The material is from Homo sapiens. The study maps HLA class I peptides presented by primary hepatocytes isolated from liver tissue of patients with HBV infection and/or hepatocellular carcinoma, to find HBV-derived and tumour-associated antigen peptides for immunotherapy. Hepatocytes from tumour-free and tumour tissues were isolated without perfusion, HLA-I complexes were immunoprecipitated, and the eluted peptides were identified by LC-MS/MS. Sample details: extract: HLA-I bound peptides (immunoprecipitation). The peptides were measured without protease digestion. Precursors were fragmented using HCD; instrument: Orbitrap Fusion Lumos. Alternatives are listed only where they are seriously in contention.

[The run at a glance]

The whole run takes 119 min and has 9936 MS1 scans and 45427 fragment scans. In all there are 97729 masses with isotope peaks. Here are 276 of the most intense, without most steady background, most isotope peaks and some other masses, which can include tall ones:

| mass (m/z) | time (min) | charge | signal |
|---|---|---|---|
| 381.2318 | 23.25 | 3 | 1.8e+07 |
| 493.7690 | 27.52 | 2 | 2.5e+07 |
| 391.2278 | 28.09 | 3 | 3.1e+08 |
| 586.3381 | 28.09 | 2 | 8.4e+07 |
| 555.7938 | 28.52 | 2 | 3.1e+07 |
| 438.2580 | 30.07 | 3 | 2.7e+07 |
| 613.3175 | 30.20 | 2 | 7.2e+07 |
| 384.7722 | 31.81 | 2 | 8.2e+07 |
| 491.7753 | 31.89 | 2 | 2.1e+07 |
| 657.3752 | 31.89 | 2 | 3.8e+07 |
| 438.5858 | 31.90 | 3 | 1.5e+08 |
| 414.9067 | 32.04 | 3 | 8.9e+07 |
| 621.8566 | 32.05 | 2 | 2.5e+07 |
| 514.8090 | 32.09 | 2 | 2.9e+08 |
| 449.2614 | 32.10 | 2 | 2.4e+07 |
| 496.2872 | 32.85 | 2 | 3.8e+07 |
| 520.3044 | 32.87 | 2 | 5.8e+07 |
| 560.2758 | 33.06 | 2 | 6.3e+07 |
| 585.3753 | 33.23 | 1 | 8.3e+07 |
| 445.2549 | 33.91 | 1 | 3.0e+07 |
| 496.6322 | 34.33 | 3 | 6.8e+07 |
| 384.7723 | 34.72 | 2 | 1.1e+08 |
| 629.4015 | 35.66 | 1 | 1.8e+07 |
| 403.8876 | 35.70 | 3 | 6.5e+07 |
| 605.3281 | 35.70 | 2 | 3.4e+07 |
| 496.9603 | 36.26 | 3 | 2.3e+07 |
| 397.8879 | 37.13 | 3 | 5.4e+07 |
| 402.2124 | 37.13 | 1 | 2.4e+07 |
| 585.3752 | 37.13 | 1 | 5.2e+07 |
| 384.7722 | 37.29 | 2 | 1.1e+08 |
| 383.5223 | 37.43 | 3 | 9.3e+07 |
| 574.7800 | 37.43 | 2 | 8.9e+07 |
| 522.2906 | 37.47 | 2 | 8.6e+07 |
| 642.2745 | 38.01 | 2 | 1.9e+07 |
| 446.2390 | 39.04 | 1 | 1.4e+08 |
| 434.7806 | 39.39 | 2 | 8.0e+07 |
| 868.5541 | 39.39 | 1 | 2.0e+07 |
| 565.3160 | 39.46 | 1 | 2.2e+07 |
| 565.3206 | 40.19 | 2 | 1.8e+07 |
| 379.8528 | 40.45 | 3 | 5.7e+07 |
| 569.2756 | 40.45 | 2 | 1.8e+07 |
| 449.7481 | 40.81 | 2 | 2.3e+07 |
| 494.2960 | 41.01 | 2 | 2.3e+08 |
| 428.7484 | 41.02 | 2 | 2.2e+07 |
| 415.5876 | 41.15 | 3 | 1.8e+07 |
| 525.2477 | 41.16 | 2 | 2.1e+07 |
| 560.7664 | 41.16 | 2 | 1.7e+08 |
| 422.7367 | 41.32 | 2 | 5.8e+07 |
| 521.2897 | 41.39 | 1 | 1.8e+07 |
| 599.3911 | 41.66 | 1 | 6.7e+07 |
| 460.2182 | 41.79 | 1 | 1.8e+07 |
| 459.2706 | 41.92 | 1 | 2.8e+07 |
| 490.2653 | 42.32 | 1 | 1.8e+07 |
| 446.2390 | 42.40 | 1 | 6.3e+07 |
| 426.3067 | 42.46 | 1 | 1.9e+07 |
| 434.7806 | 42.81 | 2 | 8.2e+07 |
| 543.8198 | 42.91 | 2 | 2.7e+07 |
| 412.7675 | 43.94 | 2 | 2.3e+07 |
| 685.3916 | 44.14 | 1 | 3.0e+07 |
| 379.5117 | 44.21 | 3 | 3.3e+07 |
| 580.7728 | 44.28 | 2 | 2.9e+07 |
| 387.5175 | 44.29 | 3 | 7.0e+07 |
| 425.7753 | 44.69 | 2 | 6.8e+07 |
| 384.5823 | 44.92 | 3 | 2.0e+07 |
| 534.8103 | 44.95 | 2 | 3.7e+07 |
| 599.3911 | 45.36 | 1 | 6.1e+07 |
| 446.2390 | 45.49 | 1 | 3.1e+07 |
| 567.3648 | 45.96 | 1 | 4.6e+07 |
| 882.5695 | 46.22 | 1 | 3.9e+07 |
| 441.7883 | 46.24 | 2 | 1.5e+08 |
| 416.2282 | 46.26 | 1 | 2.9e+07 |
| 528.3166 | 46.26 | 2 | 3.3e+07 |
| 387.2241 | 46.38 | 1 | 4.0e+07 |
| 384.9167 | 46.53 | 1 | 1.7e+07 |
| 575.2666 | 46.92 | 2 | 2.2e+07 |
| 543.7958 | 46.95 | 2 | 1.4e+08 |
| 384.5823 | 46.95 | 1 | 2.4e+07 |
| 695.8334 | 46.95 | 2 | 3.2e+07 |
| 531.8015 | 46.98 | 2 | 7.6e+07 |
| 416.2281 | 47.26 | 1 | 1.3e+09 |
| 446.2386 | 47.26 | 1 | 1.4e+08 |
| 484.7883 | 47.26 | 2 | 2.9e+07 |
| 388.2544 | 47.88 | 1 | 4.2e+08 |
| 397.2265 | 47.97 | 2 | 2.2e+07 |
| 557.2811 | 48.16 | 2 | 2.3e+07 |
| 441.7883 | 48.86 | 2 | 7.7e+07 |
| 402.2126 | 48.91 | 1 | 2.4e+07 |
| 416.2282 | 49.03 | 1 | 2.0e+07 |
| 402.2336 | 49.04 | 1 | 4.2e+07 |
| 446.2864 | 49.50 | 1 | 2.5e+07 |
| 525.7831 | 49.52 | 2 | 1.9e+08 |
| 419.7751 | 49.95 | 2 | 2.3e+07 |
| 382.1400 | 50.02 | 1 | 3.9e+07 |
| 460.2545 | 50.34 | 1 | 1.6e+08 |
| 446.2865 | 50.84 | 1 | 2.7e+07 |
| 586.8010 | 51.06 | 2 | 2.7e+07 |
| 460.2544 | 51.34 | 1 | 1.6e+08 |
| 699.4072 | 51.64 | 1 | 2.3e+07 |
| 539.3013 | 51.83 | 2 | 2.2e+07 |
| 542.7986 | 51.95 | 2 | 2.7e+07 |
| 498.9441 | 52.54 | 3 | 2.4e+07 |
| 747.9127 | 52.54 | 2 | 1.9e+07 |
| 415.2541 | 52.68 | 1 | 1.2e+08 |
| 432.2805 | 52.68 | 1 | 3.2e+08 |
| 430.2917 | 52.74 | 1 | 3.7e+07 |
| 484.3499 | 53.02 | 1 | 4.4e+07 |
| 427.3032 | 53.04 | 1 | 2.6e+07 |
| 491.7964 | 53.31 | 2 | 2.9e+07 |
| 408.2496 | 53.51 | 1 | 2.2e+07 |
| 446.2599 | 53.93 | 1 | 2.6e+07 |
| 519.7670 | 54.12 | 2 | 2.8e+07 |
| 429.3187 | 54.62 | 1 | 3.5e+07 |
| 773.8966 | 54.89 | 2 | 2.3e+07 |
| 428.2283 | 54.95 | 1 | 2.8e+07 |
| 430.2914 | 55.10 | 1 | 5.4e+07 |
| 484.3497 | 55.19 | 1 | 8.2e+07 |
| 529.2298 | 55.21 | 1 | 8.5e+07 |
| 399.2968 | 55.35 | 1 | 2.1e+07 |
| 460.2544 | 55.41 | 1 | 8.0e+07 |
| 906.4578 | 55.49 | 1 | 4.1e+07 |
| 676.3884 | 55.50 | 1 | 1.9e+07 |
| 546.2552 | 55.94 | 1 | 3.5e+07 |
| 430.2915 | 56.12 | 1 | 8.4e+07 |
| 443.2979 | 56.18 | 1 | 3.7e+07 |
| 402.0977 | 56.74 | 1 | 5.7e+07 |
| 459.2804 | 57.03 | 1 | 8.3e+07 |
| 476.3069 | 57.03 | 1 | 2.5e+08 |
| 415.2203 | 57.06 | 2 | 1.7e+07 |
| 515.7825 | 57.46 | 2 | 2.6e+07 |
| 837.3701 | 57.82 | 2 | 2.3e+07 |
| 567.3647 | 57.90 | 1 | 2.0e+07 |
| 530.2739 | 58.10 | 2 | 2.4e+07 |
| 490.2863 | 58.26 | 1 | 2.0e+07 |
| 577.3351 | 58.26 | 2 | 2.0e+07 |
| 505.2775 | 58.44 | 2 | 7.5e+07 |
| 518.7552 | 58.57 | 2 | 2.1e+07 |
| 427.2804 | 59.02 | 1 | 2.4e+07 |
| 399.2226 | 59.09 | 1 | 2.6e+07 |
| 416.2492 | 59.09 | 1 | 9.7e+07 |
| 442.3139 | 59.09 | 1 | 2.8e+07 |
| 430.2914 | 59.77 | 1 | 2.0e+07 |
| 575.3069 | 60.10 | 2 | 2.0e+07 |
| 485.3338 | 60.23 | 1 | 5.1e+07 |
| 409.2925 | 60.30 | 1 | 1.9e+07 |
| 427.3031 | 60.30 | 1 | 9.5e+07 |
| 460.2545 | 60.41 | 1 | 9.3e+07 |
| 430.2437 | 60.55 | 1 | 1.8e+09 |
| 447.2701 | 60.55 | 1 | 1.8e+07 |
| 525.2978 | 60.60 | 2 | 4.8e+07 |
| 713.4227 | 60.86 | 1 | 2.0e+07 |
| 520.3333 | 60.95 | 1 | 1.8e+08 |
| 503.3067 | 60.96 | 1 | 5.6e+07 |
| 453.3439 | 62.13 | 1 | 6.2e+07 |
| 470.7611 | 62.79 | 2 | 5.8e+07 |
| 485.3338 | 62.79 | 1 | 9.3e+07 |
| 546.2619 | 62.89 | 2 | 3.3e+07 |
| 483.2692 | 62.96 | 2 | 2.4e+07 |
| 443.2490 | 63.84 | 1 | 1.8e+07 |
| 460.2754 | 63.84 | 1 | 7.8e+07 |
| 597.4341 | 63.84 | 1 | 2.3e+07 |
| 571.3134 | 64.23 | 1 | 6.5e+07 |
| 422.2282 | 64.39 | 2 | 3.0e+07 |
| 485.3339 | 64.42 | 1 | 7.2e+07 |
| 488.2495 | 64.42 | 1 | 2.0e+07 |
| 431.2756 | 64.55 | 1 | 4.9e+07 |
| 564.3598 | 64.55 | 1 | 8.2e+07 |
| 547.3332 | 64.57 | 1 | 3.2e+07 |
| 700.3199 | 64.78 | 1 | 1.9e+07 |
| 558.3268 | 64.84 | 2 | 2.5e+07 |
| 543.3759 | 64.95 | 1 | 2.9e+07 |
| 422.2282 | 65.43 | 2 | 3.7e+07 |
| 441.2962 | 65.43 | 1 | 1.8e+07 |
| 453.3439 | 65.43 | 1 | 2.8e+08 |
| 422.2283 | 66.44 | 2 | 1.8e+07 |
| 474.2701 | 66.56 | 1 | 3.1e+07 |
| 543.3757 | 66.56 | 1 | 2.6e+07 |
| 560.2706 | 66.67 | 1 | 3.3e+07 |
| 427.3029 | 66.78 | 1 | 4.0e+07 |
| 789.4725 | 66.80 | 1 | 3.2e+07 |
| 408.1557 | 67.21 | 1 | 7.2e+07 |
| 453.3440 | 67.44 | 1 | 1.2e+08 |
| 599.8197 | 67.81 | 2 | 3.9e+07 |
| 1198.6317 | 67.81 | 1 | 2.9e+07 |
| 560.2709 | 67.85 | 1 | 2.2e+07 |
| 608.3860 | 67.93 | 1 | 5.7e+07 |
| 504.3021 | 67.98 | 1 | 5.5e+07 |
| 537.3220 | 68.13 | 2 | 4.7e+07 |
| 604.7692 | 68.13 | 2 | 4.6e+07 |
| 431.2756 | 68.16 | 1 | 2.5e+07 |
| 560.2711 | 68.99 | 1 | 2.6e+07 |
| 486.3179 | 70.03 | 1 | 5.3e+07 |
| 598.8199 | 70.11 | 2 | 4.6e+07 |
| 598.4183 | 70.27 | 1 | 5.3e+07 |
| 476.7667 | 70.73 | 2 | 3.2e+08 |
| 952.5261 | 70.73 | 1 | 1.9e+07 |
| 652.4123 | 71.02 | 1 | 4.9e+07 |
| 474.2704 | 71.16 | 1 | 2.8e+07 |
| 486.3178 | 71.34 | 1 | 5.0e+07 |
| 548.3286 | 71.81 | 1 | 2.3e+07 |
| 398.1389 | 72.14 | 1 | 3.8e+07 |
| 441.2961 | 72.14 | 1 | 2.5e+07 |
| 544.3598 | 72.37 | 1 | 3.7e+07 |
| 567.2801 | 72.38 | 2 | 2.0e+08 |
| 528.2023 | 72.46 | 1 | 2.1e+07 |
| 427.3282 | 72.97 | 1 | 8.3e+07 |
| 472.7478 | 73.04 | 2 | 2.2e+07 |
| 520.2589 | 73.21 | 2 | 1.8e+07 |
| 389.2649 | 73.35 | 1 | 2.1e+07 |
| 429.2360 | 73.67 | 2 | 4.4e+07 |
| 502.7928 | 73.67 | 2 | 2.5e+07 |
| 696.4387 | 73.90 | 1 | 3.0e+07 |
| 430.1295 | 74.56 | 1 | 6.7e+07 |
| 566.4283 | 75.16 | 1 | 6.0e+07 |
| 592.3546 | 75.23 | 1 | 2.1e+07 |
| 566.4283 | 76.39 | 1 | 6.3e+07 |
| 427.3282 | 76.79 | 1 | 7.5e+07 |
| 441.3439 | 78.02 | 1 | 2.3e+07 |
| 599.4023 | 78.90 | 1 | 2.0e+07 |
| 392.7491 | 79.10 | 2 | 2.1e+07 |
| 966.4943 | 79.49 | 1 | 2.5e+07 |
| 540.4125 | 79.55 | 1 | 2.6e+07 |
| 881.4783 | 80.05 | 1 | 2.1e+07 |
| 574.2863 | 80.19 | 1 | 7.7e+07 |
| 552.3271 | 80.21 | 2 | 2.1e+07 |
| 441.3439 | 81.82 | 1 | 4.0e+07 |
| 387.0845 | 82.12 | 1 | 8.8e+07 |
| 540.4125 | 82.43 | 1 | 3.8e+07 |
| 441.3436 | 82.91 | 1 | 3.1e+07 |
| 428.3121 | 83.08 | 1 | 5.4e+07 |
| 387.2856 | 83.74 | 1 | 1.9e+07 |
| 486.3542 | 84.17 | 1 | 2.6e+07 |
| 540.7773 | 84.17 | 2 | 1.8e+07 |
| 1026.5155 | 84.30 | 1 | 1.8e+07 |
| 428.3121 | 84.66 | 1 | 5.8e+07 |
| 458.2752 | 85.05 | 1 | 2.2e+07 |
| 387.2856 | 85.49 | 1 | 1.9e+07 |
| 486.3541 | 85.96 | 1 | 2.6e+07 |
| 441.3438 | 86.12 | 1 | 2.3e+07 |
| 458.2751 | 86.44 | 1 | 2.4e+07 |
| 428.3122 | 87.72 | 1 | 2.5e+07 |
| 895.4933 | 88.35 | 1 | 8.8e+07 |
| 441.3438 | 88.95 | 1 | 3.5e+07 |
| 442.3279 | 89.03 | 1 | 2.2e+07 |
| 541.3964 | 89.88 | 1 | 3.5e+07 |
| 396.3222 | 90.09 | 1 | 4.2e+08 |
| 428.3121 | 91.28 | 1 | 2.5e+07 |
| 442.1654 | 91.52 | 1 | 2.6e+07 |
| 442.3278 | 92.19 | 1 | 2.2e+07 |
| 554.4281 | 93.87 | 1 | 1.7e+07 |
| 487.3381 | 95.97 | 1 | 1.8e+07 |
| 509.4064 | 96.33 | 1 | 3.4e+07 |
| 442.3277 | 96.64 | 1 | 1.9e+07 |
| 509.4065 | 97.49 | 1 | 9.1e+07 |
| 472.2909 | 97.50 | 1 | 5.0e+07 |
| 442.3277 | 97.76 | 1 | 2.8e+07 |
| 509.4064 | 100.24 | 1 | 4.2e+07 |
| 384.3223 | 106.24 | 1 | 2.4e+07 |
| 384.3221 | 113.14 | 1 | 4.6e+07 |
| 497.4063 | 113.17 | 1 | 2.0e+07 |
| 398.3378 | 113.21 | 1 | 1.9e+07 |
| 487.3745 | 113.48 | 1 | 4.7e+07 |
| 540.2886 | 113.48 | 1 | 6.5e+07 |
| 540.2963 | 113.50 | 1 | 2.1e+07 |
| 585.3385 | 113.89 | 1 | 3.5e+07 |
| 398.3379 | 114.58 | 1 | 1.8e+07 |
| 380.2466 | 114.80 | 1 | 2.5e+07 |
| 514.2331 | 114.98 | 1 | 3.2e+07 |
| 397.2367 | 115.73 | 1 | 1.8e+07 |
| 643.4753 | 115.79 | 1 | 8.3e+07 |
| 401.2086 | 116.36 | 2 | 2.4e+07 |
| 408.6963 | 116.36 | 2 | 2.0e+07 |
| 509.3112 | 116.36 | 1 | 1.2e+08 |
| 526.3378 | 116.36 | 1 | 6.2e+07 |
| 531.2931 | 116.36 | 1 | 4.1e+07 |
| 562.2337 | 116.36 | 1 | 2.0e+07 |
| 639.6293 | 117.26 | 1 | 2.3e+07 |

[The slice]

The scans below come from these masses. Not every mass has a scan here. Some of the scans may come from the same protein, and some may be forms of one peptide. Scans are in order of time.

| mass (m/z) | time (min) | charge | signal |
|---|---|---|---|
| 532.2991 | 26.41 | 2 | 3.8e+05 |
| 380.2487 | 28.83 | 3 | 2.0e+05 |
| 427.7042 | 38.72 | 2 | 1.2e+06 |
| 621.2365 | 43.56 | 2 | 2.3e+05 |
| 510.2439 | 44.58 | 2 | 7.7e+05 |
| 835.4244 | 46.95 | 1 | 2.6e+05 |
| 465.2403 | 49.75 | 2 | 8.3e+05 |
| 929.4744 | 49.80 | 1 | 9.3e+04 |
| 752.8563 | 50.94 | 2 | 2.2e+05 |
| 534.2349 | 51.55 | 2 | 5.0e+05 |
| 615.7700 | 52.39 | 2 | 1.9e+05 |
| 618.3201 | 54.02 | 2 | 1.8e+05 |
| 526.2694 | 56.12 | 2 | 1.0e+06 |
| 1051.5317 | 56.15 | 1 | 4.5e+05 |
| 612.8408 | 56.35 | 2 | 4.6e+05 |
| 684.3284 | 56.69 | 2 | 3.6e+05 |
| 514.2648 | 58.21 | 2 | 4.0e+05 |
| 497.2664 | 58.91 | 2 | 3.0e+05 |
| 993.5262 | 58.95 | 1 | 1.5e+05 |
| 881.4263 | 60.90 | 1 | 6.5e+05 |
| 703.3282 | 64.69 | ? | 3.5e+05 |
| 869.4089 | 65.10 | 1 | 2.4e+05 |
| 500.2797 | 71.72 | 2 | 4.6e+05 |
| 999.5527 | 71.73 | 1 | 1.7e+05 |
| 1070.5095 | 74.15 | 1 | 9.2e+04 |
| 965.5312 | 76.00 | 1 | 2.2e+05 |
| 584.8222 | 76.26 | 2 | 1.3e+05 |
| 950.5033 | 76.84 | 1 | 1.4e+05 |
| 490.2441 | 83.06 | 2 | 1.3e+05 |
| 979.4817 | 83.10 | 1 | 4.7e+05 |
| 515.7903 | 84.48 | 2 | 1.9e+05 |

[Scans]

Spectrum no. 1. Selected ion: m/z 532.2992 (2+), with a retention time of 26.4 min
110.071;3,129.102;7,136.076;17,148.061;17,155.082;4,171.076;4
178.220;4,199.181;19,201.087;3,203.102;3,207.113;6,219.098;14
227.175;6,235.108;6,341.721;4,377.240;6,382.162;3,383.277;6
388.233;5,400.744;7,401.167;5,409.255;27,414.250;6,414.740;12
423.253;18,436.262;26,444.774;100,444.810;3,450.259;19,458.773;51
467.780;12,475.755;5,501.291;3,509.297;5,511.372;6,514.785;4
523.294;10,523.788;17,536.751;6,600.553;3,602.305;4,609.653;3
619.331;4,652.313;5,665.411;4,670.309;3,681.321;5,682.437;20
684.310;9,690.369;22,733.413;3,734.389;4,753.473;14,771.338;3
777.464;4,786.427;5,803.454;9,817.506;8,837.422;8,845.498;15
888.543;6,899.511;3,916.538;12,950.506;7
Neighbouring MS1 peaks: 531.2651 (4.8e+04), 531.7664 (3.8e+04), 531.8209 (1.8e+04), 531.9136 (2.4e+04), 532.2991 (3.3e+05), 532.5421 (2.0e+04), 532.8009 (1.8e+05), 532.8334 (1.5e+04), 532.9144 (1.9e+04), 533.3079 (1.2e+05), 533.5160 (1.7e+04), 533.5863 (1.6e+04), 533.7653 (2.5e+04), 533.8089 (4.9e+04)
Potential peptides:
1) LLRKGNYAE: almost certain
Protein: Histone H2A.J (H2AJ, Q9BTM1) (or a close relative)
Peak assignments: 458.773 -> b8++ | 682.437 -> b6 | 199.181 -> a2 | 450.259 -> b8-NH3++ | 423.253 -> b7++ | 523.788 -> precursor-NH3++ | 136.076 -> immonium Y | 148.061 -> y1 | 845.498 -> b7 | 219.098 -> y2 | 414.740 -> b7-NH3++ | 916.538 -> b8 | 523.294 -> precursor-H2O++ | 837.422 -> y7 | 817.506 -> a7 | 950.506 -> y8 | 888.543 -> a8 | 511.372 -> b4 | 227.175 -> b2 | 235.108 -> internal YA | 414.250 -> b7-H2O++ | 383.277 -> b3 | 207.113 -> internal YA-CO | 475.755 -> y8++ | 681.321 -> y6 | 665.411 -> b6-NH3 | 341.721 -> b6++ | 201.087 -> y2-H2O | 382.162 -> y3 | 899.511 -> b8-NH3

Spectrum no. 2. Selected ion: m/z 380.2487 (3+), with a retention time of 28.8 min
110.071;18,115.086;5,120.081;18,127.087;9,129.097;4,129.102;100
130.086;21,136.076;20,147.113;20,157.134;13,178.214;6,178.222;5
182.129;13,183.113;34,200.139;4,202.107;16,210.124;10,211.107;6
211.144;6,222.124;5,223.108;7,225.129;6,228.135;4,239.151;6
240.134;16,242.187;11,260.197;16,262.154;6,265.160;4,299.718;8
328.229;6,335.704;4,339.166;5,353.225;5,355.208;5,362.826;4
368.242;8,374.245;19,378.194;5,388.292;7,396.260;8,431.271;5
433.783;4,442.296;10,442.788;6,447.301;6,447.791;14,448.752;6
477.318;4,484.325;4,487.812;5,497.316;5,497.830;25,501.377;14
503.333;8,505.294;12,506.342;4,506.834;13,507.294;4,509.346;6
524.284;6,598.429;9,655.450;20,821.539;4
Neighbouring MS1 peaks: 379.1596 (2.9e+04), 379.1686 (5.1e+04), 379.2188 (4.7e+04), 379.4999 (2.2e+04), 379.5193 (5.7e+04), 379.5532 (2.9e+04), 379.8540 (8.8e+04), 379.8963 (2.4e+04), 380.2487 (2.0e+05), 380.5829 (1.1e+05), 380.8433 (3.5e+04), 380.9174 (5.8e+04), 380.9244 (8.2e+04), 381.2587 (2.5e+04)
Potential peptides:
1) QVQKGPLKLK: almost certain
Protein: Protein FAM32A (FAM32A, Q9Y421)
Peak assignments: 129.102 -> y1-H2O | 130.086 -> y1-NH3 | 147.113 -> y1 | 655.450 -> y6 | 374.245 -> precursor-H2O+++ | 260.197 -> y2 | 447.791 -> y8-NH3++ | 501.377 -> y4 | 242.187 -> y2-H2O | 210.124 -> b2-H2O | 598.429 -> y5 | 396.260 -> internal KGPL | 299.718 -> y5++ | 388.292 -> y3 | 524.284 -> b5-NH3 | 328.229 -> y6++ | 211.107 -> b2-NH3 | 262.154 -> b5-H2O++ | 487.812 -> b9-H2O++ | 339.166 -> b3-NH3 | 431.271 -> b8-H2O++ | 200.139 -> a2 | 228.135 -> b2

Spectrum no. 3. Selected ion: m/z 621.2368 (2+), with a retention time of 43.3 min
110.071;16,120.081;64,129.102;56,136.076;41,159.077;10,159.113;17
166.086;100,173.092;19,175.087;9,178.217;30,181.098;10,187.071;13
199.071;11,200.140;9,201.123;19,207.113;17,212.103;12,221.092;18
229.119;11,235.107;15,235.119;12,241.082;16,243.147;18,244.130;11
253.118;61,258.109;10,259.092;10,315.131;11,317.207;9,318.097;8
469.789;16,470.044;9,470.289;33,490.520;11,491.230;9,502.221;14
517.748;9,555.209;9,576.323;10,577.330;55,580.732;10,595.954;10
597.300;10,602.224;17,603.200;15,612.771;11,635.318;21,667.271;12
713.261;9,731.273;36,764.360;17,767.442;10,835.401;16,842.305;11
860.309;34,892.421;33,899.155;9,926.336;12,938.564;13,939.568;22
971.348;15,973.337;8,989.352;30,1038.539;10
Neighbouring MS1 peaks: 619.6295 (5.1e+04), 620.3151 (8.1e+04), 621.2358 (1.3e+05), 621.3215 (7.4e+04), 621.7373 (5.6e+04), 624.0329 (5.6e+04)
Potential peptides:
1) M(ox)PNDQEEESF: highly likely
Protein: Caveolae-associated protein 2 (CAVIN2, O95810)
Peak assignments: 166.086 -> y1 | 120.081 -> immonium F | 253.118 -> y2 | 731.273 -> b6 | 860.309 -> b7 | 989.352 -> b8 | 602.224 -> b5 | 235.107 -> y2-H2O | 971.348 -> b8-H2O | 667.271 -> b6-CH4SO | 842.305 -> b7-H2O | 181.098 -> b2-CH4SO | 713.261 -> b6-H2O

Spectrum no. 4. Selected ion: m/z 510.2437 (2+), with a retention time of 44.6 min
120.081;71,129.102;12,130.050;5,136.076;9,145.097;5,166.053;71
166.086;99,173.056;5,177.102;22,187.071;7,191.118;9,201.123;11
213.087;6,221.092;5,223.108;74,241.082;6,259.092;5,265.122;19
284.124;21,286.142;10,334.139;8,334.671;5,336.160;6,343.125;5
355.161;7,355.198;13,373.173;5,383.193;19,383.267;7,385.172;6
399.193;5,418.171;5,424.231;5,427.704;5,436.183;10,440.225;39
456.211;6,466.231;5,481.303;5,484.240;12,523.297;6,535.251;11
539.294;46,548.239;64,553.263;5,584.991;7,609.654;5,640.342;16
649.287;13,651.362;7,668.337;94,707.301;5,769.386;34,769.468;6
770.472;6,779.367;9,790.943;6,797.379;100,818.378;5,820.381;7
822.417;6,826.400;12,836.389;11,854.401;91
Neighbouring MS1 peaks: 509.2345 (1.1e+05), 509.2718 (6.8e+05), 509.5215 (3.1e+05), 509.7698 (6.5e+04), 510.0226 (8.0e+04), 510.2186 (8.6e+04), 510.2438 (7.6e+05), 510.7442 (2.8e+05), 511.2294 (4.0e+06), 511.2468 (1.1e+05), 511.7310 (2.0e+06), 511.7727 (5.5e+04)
Potential peptides:
1) RPADVEEGF: almost certain
Protein: Polyribonucleotide 5'-hydroxyl-kinase Clp1 (CLP1, Q92989)
Peak assignments: 797.379 -> b7 | 166.086 -> y1 | 668.337 -> b6 | 854.401 -> b8 | 223.108 -> y2 | 120.081 -> immonium F | 539.294 -> b5 | 440.225 -> b4 | 769.386 -> a7 | 284.124 -> internal PAD | 383.193 -> internal PADV | 640.342 -> a6 | 826.400 -> a8 | 836.389 -> b8-H2O | 286.142 -> internal ADV | 779.367 -> b7-H2O | 334.139 -> y3-H2O | 187.071 -> internal AD | 241.082 -> internal EE-H2O | 427.704 -> b8++ | 399.193 -> b7++ | 334.671 -> b6++ | 259.092 -> internal EE

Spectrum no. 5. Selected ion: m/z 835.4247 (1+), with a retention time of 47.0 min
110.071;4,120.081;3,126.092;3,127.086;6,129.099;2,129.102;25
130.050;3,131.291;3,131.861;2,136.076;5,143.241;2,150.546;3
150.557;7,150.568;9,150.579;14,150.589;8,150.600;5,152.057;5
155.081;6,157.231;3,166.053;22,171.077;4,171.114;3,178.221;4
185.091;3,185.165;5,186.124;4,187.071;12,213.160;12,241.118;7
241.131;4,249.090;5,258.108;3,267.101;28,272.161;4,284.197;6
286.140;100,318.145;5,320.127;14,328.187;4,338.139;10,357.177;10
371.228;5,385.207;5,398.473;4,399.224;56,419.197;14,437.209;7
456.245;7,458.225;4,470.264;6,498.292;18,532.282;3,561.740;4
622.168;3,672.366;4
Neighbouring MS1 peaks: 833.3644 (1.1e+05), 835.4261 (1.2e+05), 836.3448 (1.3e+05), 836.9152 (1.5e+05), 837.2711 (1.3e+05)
Potential peptides:
1) DAVIVATM(ox): almost certain
Protein: Tetratricopeptide repeat protein 17 (TTC17, Q96AE7)
Peak assignments: 286.140 -> b3 | 399.224 -> b4 | 267.101 -> y2 | 166.053 -> y1 | 498.292 -> b5 | 320.127 -> y3-H2O | 419.197 -> y4-H2O | 187.071 -> b2 | 213.160 -> internal VI | 338.139 -> y3 | 437.209 -> y4 | 284.197 -> internal AVI | 185.165 -> internal VI-CO | 249.090 -> y2-H2O | 371.228 -> a4 | 272.161 -> internal VAT | 171.114 -> internal AV | 532.282 -> y5-H2O

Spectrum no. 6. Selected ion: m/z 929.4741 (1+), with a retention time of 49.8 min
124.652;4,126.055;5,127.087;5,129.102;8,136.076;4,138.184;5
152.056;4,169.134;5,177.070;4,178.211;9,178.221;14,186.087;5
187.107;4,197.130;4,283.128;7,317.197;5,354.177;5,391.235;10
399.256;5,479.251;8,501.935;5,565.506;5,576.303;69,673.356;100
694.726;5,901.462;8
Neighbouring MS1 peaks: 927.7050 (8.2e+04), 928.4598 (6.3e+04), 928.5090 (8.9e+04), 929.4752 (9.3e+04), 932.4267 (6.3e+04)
Potential peptides:
1) NAAPPPVTY: almost certain
Protein: 5'-3' exoribonuclease 2 (XRN2, Q9H0D6)
Peak assignments: 673.356 -> y6 | 576.303 -> y5 | 391.235 -> internal PPPV | 479.251 -> y4 | 283.128 -> y2 | 169.134 -> internal PV-CO | 354.177 -> b4 | 186.087 -> b2 | 197.130 -> internal PV | 136.076 -> immonium Y

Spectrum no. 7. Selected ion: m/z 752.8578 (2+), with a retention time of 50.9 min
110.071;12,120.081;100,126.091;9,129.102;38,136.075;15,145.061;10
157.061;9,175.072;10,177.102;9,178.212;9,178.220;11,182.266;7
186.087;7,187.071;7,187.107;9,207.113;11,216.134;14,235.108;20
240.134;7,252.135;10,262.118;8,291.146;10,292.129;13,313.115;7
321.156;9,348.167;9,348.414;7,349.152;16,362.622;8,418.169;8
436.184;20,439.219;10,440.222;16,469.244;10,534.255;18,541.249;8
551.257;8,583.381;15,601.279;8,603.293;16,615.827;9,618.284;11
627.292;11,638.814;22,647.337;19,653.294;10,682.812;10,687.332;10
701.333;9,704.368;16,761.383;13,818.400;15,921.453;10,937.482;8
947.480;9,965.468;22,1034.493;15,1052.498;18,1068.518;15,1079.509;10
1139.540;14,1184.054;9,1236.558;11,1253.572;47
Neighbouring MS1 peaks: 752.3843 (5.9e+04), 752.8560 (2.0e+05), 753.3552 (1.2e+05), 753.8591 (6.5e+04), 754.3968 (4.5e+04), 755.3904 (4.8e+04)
Potential peptides:
1) SSSKGSLGGGFSSGGFS-(amid): almost certain
Protein: Keratin, type I cytoskeletal 10 (KRT10, P13645) (or a close relative), a common contaminant
Peak assignments: 120.081 -> immonium F | 1253.572 -> b15 | 965.468 -> b11 | 235.108 -> internal FS | 647.337 -> b7 | 534.255 -> b6 | 1052.498 -> b12 | 349.152 -> internal GGFS | 704.368 -> b8 | 1034.493 -> b12-H2O | 818.400 -> b10 | 1139.540 -> b13 | 216.134 -> internal SK | 292.129 -> internal GFS | 761.383 -> b9 | 627.292 -> b15++ | 618.284 -> b15-H2O++ | 207.113 -> internal FS-CO | 1236.558 -> b15-NH3 | 291.146 -> y3-H2O | 252.135 -> y2 | 175.072 -> b2 | 145.061 -> internal GS | 687.332 -> b8-NH3 | 157.061 -> b2-H2O | 348.167 -> y4-H2O | 937.482 -> a11 | 262.118 -> internal GGF

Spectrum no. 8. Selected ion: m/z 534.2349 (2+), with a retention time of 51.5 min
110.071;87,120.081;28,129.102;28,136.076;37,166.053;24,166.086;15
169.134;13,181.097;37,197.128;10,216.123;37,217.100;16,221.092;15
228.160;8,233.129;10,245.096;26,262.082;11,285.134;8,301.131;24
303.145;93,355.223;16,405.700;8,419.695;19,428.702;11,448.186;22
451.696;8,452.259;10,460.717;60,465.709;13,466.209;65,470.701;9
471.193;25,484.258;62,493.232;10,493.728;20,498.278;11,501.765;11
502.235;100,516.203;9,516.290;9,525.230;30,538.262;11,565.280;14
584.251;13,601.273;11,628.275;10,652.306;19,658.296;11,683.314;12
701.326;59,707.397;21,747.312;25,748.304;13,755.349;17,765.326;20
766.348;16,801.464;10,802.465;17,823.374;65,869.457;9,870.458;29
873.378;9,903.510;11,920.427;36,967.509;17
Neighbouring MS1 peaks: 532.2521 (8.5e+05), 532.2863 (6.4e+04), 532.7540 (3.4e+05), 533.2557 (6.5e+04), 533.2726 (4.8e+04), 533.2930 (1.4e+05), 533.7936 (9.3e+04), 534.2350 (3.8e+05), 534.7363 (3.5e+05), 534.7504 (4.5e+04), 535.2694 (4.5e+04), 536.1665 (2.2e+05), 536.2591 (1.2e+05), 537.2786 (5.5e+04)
Potential peptides:
1) M(ox)PGNSVYHF: almost certain
Protein: Histone-lysine N-methyltransferase SETD7 (SETD7, Q8WTS6)
Peak assignments: 502.235 -> precursor-CH4SO++ | 303.145 -> y2 | 110.071 -> immonium H | 466.209 -> y3 | 823.374 -> y7 | 460.717 -> y8++ | 701.326 -> b7-CH4SO | 136.076 -> immonium Y | 181.097 -> b2-CH4SO | 920.427 -> y8 | 525.230 -> precursor-H2O++ | 120.081 -> immonium F | 245.096 -> b2 | 747.312 -> b7-H2O | 301.131 -> internal YH | 765.326 -> b7 | 652.306 -> y5 | 766.348 -> y6 | 217.100 -> a2 | 166.086 -> y1 | 565.280 -> y4 | 584.251 -> b6-H2O | 748.304 -> b7-NH3 | 538.262 -> b6-CH4SO | 451.696 -> b8++ | 285.134 -> y2-H2O

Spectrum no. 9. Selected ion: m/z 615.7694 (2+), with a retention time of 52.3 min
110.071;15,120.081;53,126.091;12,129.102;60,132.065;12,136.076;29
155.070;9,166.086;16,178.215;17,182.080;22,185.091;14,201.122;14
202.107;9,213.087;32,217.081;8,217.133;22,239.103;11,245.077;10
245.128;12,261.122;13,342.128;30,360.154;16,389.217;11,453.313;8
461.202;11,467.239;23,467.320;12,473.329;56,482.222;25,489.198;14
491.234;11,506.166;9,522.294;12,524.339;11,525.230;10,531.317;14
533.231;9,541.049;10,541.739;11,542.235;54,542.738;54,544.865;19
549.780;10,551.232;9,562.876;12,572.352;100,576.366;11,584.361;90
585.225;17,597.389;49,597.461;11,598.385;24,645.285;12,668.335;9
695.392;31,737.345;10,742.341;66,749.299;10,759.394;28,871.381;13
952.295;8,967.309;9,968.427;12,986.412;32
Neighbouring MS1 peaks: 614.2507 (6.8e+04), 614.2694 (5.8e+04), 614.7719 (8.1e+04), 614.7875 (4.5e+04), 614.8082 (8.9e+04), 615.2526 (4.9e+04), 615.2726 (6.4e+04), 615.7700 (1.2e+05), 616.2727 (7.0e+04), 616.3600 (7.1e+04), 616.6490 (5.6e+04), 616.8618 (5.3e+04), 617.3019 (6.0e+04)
Potential peptides:
1) FPDEPYKDGY: almost certain
Protein: Ufm1-specific protease 2 (UFSP2, Q9NUQ7)
Peak assignments: 742.341 -> y6 | 542.738 -> y9++ isotope | 542.235 -> y9++ | 120.081 -> immonium F | 986.412 -> y8 | 342.128 -> internal PDE | 136.076 -> immonium Y | 482.222 -> y4 | 217.133 -> a2 | 182.080 -> y1 | 360.154 -> b3 | 489.198 -> b4 | 871.381 -> y7 | 245.128 -> b2 | 645.285 -> y5 | 389.217 -> internal PYK | 461.202 -> a4 | 239.103 -> y2 | 525.230 -> b9++ | 533.231 -> y9-H2O++

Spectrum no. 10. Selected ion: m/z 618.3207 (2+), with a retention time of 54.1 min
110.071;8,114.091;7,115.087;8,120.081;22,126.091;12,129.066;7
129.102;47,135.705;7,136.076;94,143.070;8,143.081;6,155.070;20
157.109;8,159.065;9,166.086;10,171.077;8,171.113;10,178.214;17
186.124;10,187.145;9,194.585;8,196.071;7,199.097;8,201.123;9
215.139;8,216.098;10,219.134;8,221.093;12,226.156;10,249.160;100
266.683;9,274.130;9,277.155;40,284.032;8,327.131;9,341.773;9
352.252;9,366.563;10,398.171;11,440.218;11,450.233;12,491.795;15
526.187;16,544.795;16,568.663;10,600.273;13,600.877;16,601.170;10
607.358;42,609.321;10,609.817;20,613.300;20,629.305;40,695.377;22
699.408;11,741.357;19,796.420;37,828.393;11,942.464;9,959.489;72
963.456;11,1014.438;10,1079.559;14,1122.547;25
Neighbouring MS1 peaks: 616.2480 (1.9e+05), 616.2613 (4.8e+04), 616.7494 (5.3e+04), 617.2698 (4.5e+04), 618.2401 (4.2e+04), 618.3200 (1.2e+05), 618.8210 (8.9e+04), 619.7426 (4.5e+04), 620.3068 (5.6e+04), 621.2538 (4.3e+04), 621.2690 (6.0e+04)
Potential peptides:
1) IYYTGKYQSL: almost certain
Protein: E3 ubiquitin-protein ligase MYCBP2 (MYCBP2, O75592)
Peak assignments: 249.160 -> a2 | 136.076 -> immonium Y | 959.489 -> y8 | 277.155 -> b2 | 796.420 -> y7 | 1122.547 -> y9 | 695.377 -> y6 | 450.233 -> internal YTGK | 440.218 -> b3 | 216.098 -> internal QS | 186.124 -> internal GK | 942.464 -> y8-NH3 | 201.123 -> y2-H2O | 219.134 -> y2 | 114.091 -> y1-H2O

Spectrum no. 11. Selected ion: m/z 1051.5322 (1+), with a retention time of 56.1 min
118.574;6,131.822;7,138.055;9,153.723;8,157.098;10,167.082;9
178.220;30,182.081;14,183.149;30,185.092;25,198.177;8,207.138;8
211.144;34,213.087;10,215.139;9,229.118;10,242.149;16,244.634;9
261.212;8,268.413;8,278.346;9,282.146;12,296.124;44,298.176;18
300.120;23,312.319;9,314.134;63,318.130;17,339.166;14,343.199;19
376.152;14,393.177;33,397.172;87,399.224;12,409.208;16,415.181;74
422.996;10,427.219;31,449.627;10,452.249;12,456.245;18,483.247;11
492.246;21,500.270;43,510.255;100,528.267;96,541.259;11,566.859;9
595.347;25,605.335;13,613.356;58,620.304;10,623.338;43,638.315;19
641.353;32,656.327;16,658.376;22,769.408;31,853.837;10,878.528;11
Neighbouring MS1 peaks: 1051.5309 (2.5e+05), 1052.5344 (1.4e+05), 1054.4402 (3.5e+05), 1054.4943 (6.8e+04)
Potential peptides:
1) LPSETIQTY: almost certain
Protein: Lysine-rich coiled-coil protein 1 (KRCC1, Q9NPI7)
Peak assignments: 510.255 -> b5-H2O | 528.267 -> b5 | 415.181 -> internal PSET | 314.134 -> internal PSE | 613.356 -> a6 | 296.124 -> internal PSE-H2O | 623.338 -> b6-H2O | 500.270 -> a5 | 211.144 -> b2 | 393.177 -> y3-H2O | 641.353 -> b6 | 769.408 -> b7 | 427.219 -> b4 | 183.149 -> a2 | 300.120 -> internal SET-H2O | 343.199 -> internal TIQ | 298.176 -> b3 | 318.130 -> internal SET | 409.208 -> b4-H2O | 656.327 -> internal PSETIQ | 182.081 -> y1 | 399.224 -> a4

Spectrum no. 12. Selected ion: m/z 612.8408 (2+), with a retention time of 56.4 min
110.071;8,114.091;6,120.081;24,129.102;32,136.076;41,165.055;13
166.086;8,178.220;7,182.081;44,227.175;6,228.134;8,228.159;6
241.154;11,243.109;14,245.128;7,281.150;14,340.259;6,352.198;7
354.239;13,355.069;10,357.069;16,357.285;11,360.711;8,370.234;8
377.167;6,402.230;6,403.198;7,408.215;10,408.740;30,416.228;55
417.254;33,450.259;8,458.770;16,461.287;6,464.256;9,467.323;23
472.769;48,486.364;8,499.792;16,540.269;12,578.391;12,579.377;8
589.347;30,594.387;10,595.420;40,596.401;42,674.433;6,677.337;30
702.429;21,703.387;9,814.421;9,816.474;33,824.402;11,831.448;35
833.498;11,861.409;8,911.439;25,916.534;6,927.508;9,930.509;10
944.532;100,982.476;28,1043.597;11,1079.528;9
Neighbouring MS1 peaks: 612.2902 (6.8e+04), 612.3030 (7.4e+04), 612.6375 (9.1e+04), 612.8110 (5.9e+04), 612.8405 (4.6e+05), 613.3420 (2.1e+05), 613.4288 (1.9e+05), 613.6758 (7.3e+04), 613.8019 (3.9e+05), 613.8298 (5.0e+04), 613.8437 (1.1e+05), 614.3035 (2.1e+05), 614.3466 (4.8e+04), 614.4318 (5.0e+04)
Potential peptides:
1) IPLHQINQVY: almost certain
Protein: Upstream-binding protein 1 (UBP1, Q9NZI7)
Peak assignments: 944.532 -> b8 | 472.769 -> b8++ | 182.081 -> y1 | 136.076 -> immonium Y | 816.474 -> b7 | 589.347 -> b5 | 408.740 -> b7++ | 702.429 -> b6 | 281.150 -> y2 | 1043.597 -> b9 | 927.508 -> b8-NH3 | 703.387 -> internal PLHQIN | 464.256 -> b8-NH3++ | 110.071 -> immonium H | 674.433 -> a6 | 916.534 -> a8 | 461.287 -> b4

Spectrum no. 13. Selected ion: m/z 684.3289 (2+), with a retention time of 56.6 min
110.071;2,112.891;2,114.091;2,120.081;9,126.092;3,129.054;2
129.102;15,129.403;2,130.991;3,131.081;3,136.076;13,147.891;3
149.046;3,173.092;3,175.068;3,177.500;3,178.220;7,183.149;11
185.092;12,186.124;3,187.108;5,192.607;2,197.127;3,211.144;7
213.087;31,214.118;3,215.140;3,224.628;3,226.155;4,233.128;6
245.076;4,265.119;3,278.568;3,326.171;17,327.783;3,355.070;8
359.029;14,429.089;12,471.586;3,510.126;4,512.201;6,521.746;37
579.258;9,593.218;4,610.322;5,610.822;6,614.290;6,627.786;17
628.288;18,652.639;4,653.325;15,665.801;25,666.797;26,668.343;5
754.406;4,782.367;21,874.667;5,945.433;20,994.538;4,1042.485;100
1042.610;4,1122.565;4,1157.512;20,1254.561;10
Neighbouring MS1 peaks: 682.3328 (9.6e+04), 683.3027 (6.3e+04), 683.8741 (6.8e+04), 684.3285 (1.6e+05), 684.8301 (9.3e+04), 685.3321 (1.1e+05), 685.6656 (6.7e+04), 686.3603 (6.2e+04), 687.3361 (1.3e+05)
Potential peptides:
1) LPDPYESERVY: almost certain
Protein: Histone-lysine N-methyltransferase SETD7 (SETD7, Q8WTS6)
Peak assignments: 1042.485 -> y8 | 521.746 -> y8++ | 213.087 -> internal PD | 782.367 -> y6 | 1157.512 -> y9 | 945.433 -> y7 | 628.288 -> y10++ isotope | 326.171 -> b3 | 627.786 -> y10++ | 653.325 -> y5 | 136.076 -> immonium Y | 185.092 -> internal PD-CO | 183.149 -> a2 | 1254.561 -> y10 | 579.258 -> y9++ | 211.144 -> b2

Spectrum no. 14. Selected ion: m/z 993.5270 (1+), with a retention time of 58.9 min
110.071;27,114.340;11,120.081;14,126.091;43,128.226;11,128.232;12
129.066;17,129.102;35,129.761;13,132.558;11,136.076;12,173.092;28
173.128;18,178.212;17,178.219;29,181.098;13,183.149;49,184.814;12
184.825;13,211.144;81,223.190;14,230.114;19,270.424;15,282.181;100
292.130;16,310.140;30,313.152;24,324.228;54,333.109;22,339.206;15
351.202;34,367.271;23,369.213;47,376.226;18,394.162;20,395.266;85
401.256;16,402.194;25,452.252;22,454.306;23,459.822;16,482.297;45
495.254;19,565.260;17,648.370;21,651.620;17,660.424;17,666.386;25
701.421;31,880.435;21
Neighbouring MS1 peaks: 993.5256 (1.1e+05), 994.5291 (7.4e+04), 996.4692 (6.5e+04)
Potential peptides:
1) LPLASTTQY: almost certain
Protein: Dysferlin (DYSF, O75923)
Peak assignments: 282.181 -> internal PLA | 395.266 -> b4 | 211.144 -> b2 | 324.228 -> b3 | 183.149 -> a2 | 369.213 -> internal PLAS | 482.297 -> b5 | 310.140 -> y2 | 666.386 -> b7-H2O | 454.306 -> a5 | 367.271 -> a4 | 880.435 -> y8 | 292.130 -> y2-H2O | 136.076 -> immonium Y

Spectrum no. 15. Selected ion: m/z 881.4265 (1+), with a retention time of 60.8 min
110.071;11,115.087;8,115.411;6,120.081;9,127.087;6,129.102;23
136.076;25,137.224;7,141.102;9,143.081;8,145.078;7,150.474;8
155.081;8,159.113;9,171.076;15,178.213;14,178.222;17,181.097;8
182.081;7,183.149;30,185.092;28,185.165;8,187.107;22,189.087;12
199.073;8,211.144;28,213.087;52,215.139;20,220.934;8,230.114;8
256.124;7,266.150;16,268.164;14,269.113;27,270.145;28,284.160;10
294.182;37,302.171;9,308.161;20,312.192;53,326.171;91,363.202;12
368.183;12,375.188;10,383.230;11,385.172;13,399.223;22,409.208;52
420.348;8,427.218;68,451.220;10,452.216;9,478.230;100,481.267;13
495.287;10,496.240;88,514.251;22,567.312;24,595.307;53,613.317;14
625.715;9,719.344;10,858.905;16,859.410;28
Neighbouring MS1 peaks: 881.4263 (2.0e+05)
Potential peptides:
1) DPLTSVSY: almost certain
Protein: Macrophage mannose receptor 1 (MRC1, P22897)
Peak assignments: 326.171 -> b3 | 496.240 -> b5-H2O | 427.218 -> b4 | 595.307 -> b6-H2O | 312.192 -> internal PLT | 409.208 -> b4-H2O | 213.087 -> b2 | 294.182 -> internal PLT-H2O | 185.092 -> a2 | 269.113 -> y2 | 136.076 -> immonium Y | 514.251 -> b5 | 399.223 -> a4 | 613.317 -> b6 | 368.183 -> y3 | 284.160 -> internal LTS-H2O | 375.188 -> internal TSVS | 302.171 -> internal LTS | 182.081 -> y1

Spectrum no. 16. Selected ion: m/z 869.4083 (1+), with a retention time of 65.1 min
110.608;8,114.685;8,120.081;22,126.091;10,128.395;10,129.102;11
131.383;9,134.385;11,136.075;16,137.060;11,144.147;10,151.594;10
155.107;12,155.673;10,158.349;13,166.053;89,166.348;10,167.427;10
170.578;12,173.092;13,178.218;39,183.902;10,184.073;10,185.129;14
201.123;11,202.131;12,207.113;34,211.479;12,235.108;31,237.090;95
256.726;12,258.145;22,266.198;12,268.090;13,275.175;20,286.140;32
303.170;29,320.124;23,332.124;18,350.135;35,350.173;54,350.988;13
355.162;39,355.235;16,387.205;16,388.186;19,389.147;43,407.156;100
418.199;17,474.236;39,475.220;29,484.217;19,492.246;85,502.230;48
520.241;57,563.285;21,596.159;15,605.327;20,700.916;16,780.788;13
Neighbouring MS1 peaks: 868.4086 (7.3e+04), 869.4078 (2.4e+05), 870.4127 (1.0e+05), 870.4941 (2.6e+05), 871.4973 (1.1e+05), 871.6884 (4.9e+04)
Potential peptides:
1) SFDGIIAM(ox): almost certain
Protein: Transcription elongation factor SPT4 (SUPT4H1, P63272)
Peak assignments: 407.156 -> b4 | 237.090 -> y2 | 166.053 -> y1 | 492.246 -> a5 | 520.241 -> b5 | 350.173 -> y3 | 502.230 -> b5-H2O | 389.147 -> b4-H2O | 350.135 -> b3 | 207.113 -> a2 | 286.140 -> internal DGI | 235.108 -> b2 | 320.124 -> internal FDG | 120.081 -> immonium F | 355.235 -> internal GIIA | 185.129 -> internal IA | 173.092 -> y2-CH4SO

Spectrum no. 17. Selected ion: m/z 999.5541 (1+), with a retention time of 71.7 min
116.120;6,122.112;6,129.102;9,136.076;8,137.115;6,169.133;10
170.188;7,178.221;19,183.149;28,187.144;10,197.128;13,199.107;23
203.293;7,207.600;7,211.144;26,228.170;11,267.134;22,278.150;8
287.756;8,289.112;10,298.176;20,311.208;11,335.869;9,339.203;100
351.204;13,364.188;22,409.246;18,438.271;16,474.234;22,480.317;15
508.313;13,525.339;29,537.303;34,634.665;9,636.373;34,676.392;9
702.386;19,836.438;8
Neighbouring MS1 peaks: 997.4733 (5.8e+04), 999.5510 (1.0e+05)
Potential peptides:
1) VPTPIQPTF: almost certain
Protein: Putative nuclear envelope pore membrane protein POM 121B (POM121B, A6NF01) (or a close relative)
Peak assignments: 339.203 -> internal PIQ | 537.303 -> internal PTPIQ | 636.373 -> b6 | 474.234 -> y4-H2O | 267.134 -> y2 | 364.188 -> y3 | 298.176 -> b3 | 702.386 -> y6 | 409.246 -> internal PTPI | 480.317 -> a5 | 197.128 -> b2 | 508.313 -> b5 | 169.133 -> a2

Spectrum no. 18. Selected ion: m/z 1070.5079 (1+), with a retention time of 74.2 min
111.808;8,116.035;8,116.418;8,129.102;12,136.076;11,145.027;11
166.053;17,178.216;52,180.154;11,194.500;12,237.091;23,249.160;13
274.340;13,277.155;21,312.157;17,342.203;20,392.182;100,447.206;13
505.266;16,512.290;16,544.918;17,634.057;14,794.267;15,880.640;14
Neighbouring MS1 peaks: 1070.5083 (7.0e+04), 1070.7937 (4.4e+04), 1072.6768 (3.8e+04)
Potential peptides:
1) IYDLLDTAM(ox): almost certain
Protein: GPI-anchor transamidase component PIGT (PIGT, Q969N2)
Peak assignments: 392.182 -> b3 | 237.091 -> y2 | 277.155 -> b2 | 342.203 -> internal DLL | 166.053 -> y1 | 505.266 -> b4 | 249.160 -> a2 | 136.076 -> immonium Y

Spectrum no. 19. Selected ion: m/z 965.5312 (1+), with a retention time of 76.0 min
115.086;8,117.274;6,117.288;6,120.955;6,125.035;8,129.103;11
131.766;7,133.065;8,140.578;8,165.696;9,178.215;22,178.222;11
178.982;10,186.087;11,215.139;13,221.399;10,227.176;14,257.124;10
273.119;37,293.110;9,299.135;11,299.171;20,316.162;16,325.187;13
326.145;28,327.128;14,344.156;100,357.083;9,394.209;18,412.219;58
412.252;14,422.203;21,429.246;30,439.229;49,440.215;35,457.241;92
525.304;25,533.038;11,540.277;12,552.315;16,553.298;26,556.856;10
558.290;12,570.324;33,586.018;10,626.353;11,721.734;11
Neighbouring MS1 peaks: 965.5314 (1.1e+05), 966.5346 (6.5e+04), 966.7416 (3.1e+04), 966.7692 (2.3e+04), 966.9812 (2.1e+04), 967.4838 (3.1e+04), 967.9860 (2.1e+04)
Potential peptides:
1) GQSALLYTL: about even
2) SANALILTY: less likely
Another sequence also explains some of the peaks.
Protein: Contactin-associated protein-like 3B (CNTNAP3B, Q96NU0), if the peptide is right
Peak assignments (best match): 344.156 -> b4 | 457.241 -> b5 | 439.229 -> b5-H2O | 273.119 -> b3 | 440.215 -> b5-NH3 | 570.324 -> b6 | 429.246 -> a5 | 326.145 -> b4-H2O | 553.298 -> b6-NH3 | 552.315 -> b6-H2O | 316.162 -> a4 | 327.128 -> b4-NH3 | 227.176 -> internal LL | 215.139 -> y2-H2O | 186.087 -> b2

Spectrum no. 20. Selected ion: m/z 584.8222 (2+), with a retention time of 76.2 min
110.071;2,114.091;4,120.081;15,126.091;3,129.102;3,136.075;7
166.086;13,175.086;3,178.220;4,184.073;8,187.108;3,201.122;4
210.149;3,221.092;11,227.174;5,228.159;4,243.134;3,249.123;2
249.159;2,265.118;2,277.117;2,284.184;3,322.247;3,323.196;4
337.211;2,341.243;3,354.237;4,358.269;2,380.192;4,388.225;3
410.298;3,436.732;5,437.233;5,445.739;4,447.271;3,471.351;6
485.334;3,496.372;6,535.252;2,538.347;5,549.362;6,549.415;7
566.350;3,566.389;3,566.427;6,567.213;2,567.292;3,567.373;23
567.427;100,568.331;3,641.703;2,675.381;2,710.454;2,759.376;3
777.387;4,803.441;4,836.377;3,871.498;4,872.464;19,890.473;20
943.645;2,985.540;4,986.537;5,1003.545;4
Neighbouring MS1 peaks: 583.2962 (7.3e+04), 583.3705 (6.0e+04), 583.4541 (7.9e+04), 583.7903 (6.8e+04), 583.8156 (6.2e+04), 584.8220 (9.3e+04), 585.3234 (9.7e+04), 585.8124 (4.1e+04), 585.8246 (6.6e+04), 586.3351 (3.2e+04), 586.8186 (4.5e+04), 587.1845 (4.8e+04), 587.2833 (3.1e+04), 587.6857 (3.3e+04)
Potential peptides:
1) LPVHLDQSIF: almost certain
Protein: Angiogenin (ANG, P03950)
Peak assignments: 890.473 -> b8 | 872.464 -> b8-H2O | 120.081 -> immonium F | 166.086 -> y1 | 437.233 -> b8-H2O++ isotope | 986.537 -> b9-NH3 | 436.732 -> b8-H2O++ | 803.441 -> b7 | 985.540 -> b9-H2O | 445.739 -> b8++ | 447.271 -> b4 | 675.381 -> b6 | 110.071 -> immonium H

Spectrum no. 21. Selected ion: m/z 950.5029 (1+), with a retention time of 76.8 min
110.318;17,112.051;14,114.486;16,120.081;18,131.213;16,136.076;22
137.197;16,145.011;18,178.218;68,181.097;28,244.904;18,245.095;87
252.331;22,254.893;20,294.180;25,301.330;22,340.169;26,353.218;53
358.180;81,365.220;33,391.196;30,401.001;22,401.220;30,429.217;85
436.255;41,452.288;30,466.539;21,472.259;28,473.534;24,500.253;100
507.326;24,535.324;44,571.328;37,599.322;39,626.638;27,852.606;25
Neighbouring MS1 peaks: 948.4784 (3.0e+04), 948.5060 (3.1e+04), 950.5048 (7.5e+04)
Potential peptides:
1) M(ox)PLAAVGYL: almost certain
Protein: Angio-associated migratory cell protein (AAMP, Q13685)
Peak assignments: 500.253 -> b5 | 245.095 -> b2 | 429.217 -> b4 | 358.180 -> b3 | 353.218 -> internal PLAA | 535.324 -> b6-CH4SO | 436.255 -> b5-CH4SO | 599.322 -> b6 | 571.328 -> a6 | 365.220 -> b4-CH4SO | 391.196 -> internal AVGY | 401.220 -> a4 | 452.288 -> internal PLAAV | 472.259 -> a5 | 181.097 -> b2-CH4SO | 294.180 -> b3-CH4SO | 136.076 -> immonium Y

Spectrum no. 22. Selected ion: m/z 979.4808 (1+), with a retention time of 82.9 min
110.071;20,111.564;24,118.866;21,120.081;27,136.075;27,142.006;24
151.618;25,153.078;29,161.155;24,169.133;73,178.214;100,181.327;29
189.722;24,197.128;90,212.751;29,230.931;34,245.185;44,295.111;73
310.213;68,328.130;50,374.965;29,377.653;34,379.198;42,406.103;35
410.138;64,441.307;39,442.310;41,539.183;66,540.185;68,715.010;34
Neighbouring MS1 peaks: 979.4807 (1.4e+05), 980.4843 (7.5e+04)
Potential peptides:
1) M(ox)FDEPVLL: almost certain
Protein: E3 ubiquitin-protein ligase MYCBP2 (MYCBP2, O75592)
Peak assignments: 295.111 -> b2 | 310.213 -> internal PVL | 539.183 -> b4 | 410.138 -> b3 | 245.185 -> y2 | 441.307 -> y4 | 120.081 -> immonium F

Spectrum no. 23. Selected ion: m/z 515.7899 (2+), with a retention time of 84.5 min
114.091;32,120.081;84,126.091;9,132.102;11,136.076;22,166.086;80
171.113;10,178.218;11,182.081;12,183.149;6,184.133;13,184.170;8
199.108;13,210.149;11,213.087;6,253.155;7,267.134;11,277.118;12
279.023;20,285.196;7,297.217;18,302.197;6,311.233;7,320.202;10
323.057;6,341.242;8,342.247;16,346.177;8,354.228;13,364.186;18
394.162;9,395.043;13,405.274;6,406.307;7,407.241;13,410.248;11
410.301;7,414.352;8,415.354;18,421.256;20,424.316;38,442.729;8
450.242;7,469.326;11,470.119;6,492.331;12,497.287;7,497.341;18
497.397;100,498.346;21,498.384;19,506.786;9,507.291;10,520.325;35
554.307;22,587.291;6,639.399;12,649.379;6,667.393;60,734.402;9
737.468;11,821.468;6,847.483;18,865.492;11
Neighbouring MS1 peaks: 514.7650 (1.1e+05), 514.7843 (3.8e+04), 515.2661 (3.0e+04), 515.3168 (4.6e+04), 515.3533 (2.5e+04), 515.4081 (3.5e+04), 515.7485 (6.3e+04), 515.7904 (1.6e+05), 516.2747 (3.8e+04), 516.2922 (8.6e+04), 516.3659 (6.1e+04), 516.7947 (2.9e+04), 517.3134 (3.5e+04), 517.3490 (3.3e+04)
Potential peptides:
1) IGLHVFPTF: almost certain
Protein: Transmembrane and coiled-coil domain-containing protein 3 (TMCO3, Q6UWJ1)
Peak assignments: 120.081 -> immonium F | 166.086 -> y1 | 667.393 -> b6 | 520.325 -> b5 | 421.256 -> b4 | 364.186 -> y3 | 847.483 -> b8-H2O | 407.241 -> internal GLHV | 639.399 -> a6 | 492.331 -> a5 | 865.492 -> b8 | 267.134 -> y2 | 507.291 -> precursor-H2O++ isotope | 171.113 -> b2 | 506.786 -> precursor-H2O++ | 346.177 -> y3-H2O | 497.287 -> internal LHVF | 450.242 -> y8-H2O++ | 649.379 -> b6-H2O

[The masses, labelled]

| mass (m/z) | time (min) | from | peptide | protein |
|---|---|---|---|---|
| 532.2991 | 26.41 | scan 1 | LLRKGNYAE | H2AJ (or a close relative) |
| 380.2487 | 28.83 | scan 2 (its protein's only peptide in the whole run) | QVQKGPLKLK | FAM32A (rests on one peptide) |
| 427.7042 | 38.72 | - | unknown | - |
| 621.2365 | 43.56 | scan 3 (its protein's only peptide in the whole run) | M(ox)PNDQEEESF | CAVIN2 (rests on one peptide) |
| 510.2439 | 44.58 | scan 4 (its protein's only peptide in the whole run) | RPADVEEGF | CLP1 (rests on one peptide) |
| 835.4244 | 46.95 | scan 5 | DAVIVATM(ox) | TTC17 |
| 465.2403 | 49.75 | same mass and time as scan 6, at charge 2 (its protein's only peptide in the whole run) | NAAPPPVTY | XRN2 (rests on one peptide) |
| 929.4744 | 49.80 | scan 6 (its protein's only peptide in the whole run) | NAAPPPVTY | XRN2 (rests on one peptide) |
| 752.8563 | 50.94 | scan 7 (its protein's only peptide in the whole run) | SSSKGSLGGGFSSGGFS-(amid) | KRT10 (or a close relative), a contaminant (rests on one peptide) |
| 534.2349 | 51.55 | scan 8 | M(ox)PGNSVYHF | SETD7 |
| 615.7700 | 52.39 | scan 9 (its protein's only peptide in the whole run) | FPDEPYKDGY | UFSP2 (rests on one peptide) |
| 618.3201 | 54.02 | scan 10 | IYYTGKYQSL | MYCBP2 |
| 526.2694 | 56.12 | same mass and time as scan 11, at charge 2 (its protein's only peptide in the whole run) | LPSETIQTY | KRCC1 (rests on one peptide) |
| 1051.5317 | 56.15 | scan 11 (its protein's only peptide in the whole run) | LPSETIQTY | KRCC1 (rests on one peptide) |
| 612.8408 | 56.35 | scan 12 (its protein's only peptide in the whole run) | IPLHQINQVY | UBP1 (rests on one peptide) |
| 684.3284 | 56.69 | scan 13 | LPDPYESERVY | SETD7 |
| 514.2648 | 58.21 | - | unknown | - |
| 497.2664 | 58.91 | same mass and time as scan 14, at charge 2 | LPLASTTQY | DYSF |
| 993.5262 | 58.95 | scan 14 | LPLASTTQY | DYSF |
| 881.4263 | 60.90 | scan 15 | DPLTSVSY | MRC1 |
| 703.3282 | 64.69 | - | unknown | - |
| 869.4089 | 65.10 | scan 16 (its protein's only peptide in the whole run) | SFDGIIAM(ox) | SUPT4H1 (rests on one peptide) |
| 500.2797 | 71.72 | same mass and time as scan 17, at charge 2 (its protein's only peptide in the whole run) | VPTPIQPTF | POM121B (or a close relative) (rests on one peptide) |
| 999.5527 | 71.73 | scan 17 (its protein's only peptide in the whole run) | VPTPIQPTF | POM121B (or a close relative) (rests on one peptide) |
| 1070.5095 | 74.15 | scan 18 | IYDLLDTAM(ox) | PIGT |
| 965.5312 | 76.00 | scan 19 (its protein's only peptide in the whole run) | GQSALLYTL (uncertain) | CNTNAP3B, if the peptide is right (rests on one peptide) |
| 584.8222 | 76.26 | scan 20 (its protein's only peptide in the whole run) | LPVHLDQSIF | ANG (rests on one peptide) |
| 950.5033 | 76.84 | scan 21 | M(ox)PLAAVGYL | AAMP |
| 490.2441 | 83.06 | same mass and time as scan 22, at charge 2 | M(ox)FDEPVLL | MYCBP2 |
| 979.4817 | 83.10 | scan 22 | M(ox)FDEPVLL | MYCBP2 |
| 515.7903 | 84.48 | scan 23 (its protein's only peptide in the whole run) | IGLHVFPTF | TMCO3 (rests on one peptide) |

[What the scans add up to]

- Scans 8 and 13: 2 peptides of Histone-lysine N-methyltransferase SETD7 (SETD7, Q8WTS6). These scans cover residues 185-193 and 207-217 of its 366 residues.
- Scans 10 and 22: 2 peptides of E3 ubiquitin-protein ligase MYCBP2 (MYCBP2, O75592). These scans cover residues 550-559 and 1318-1325 of its 4678 residues.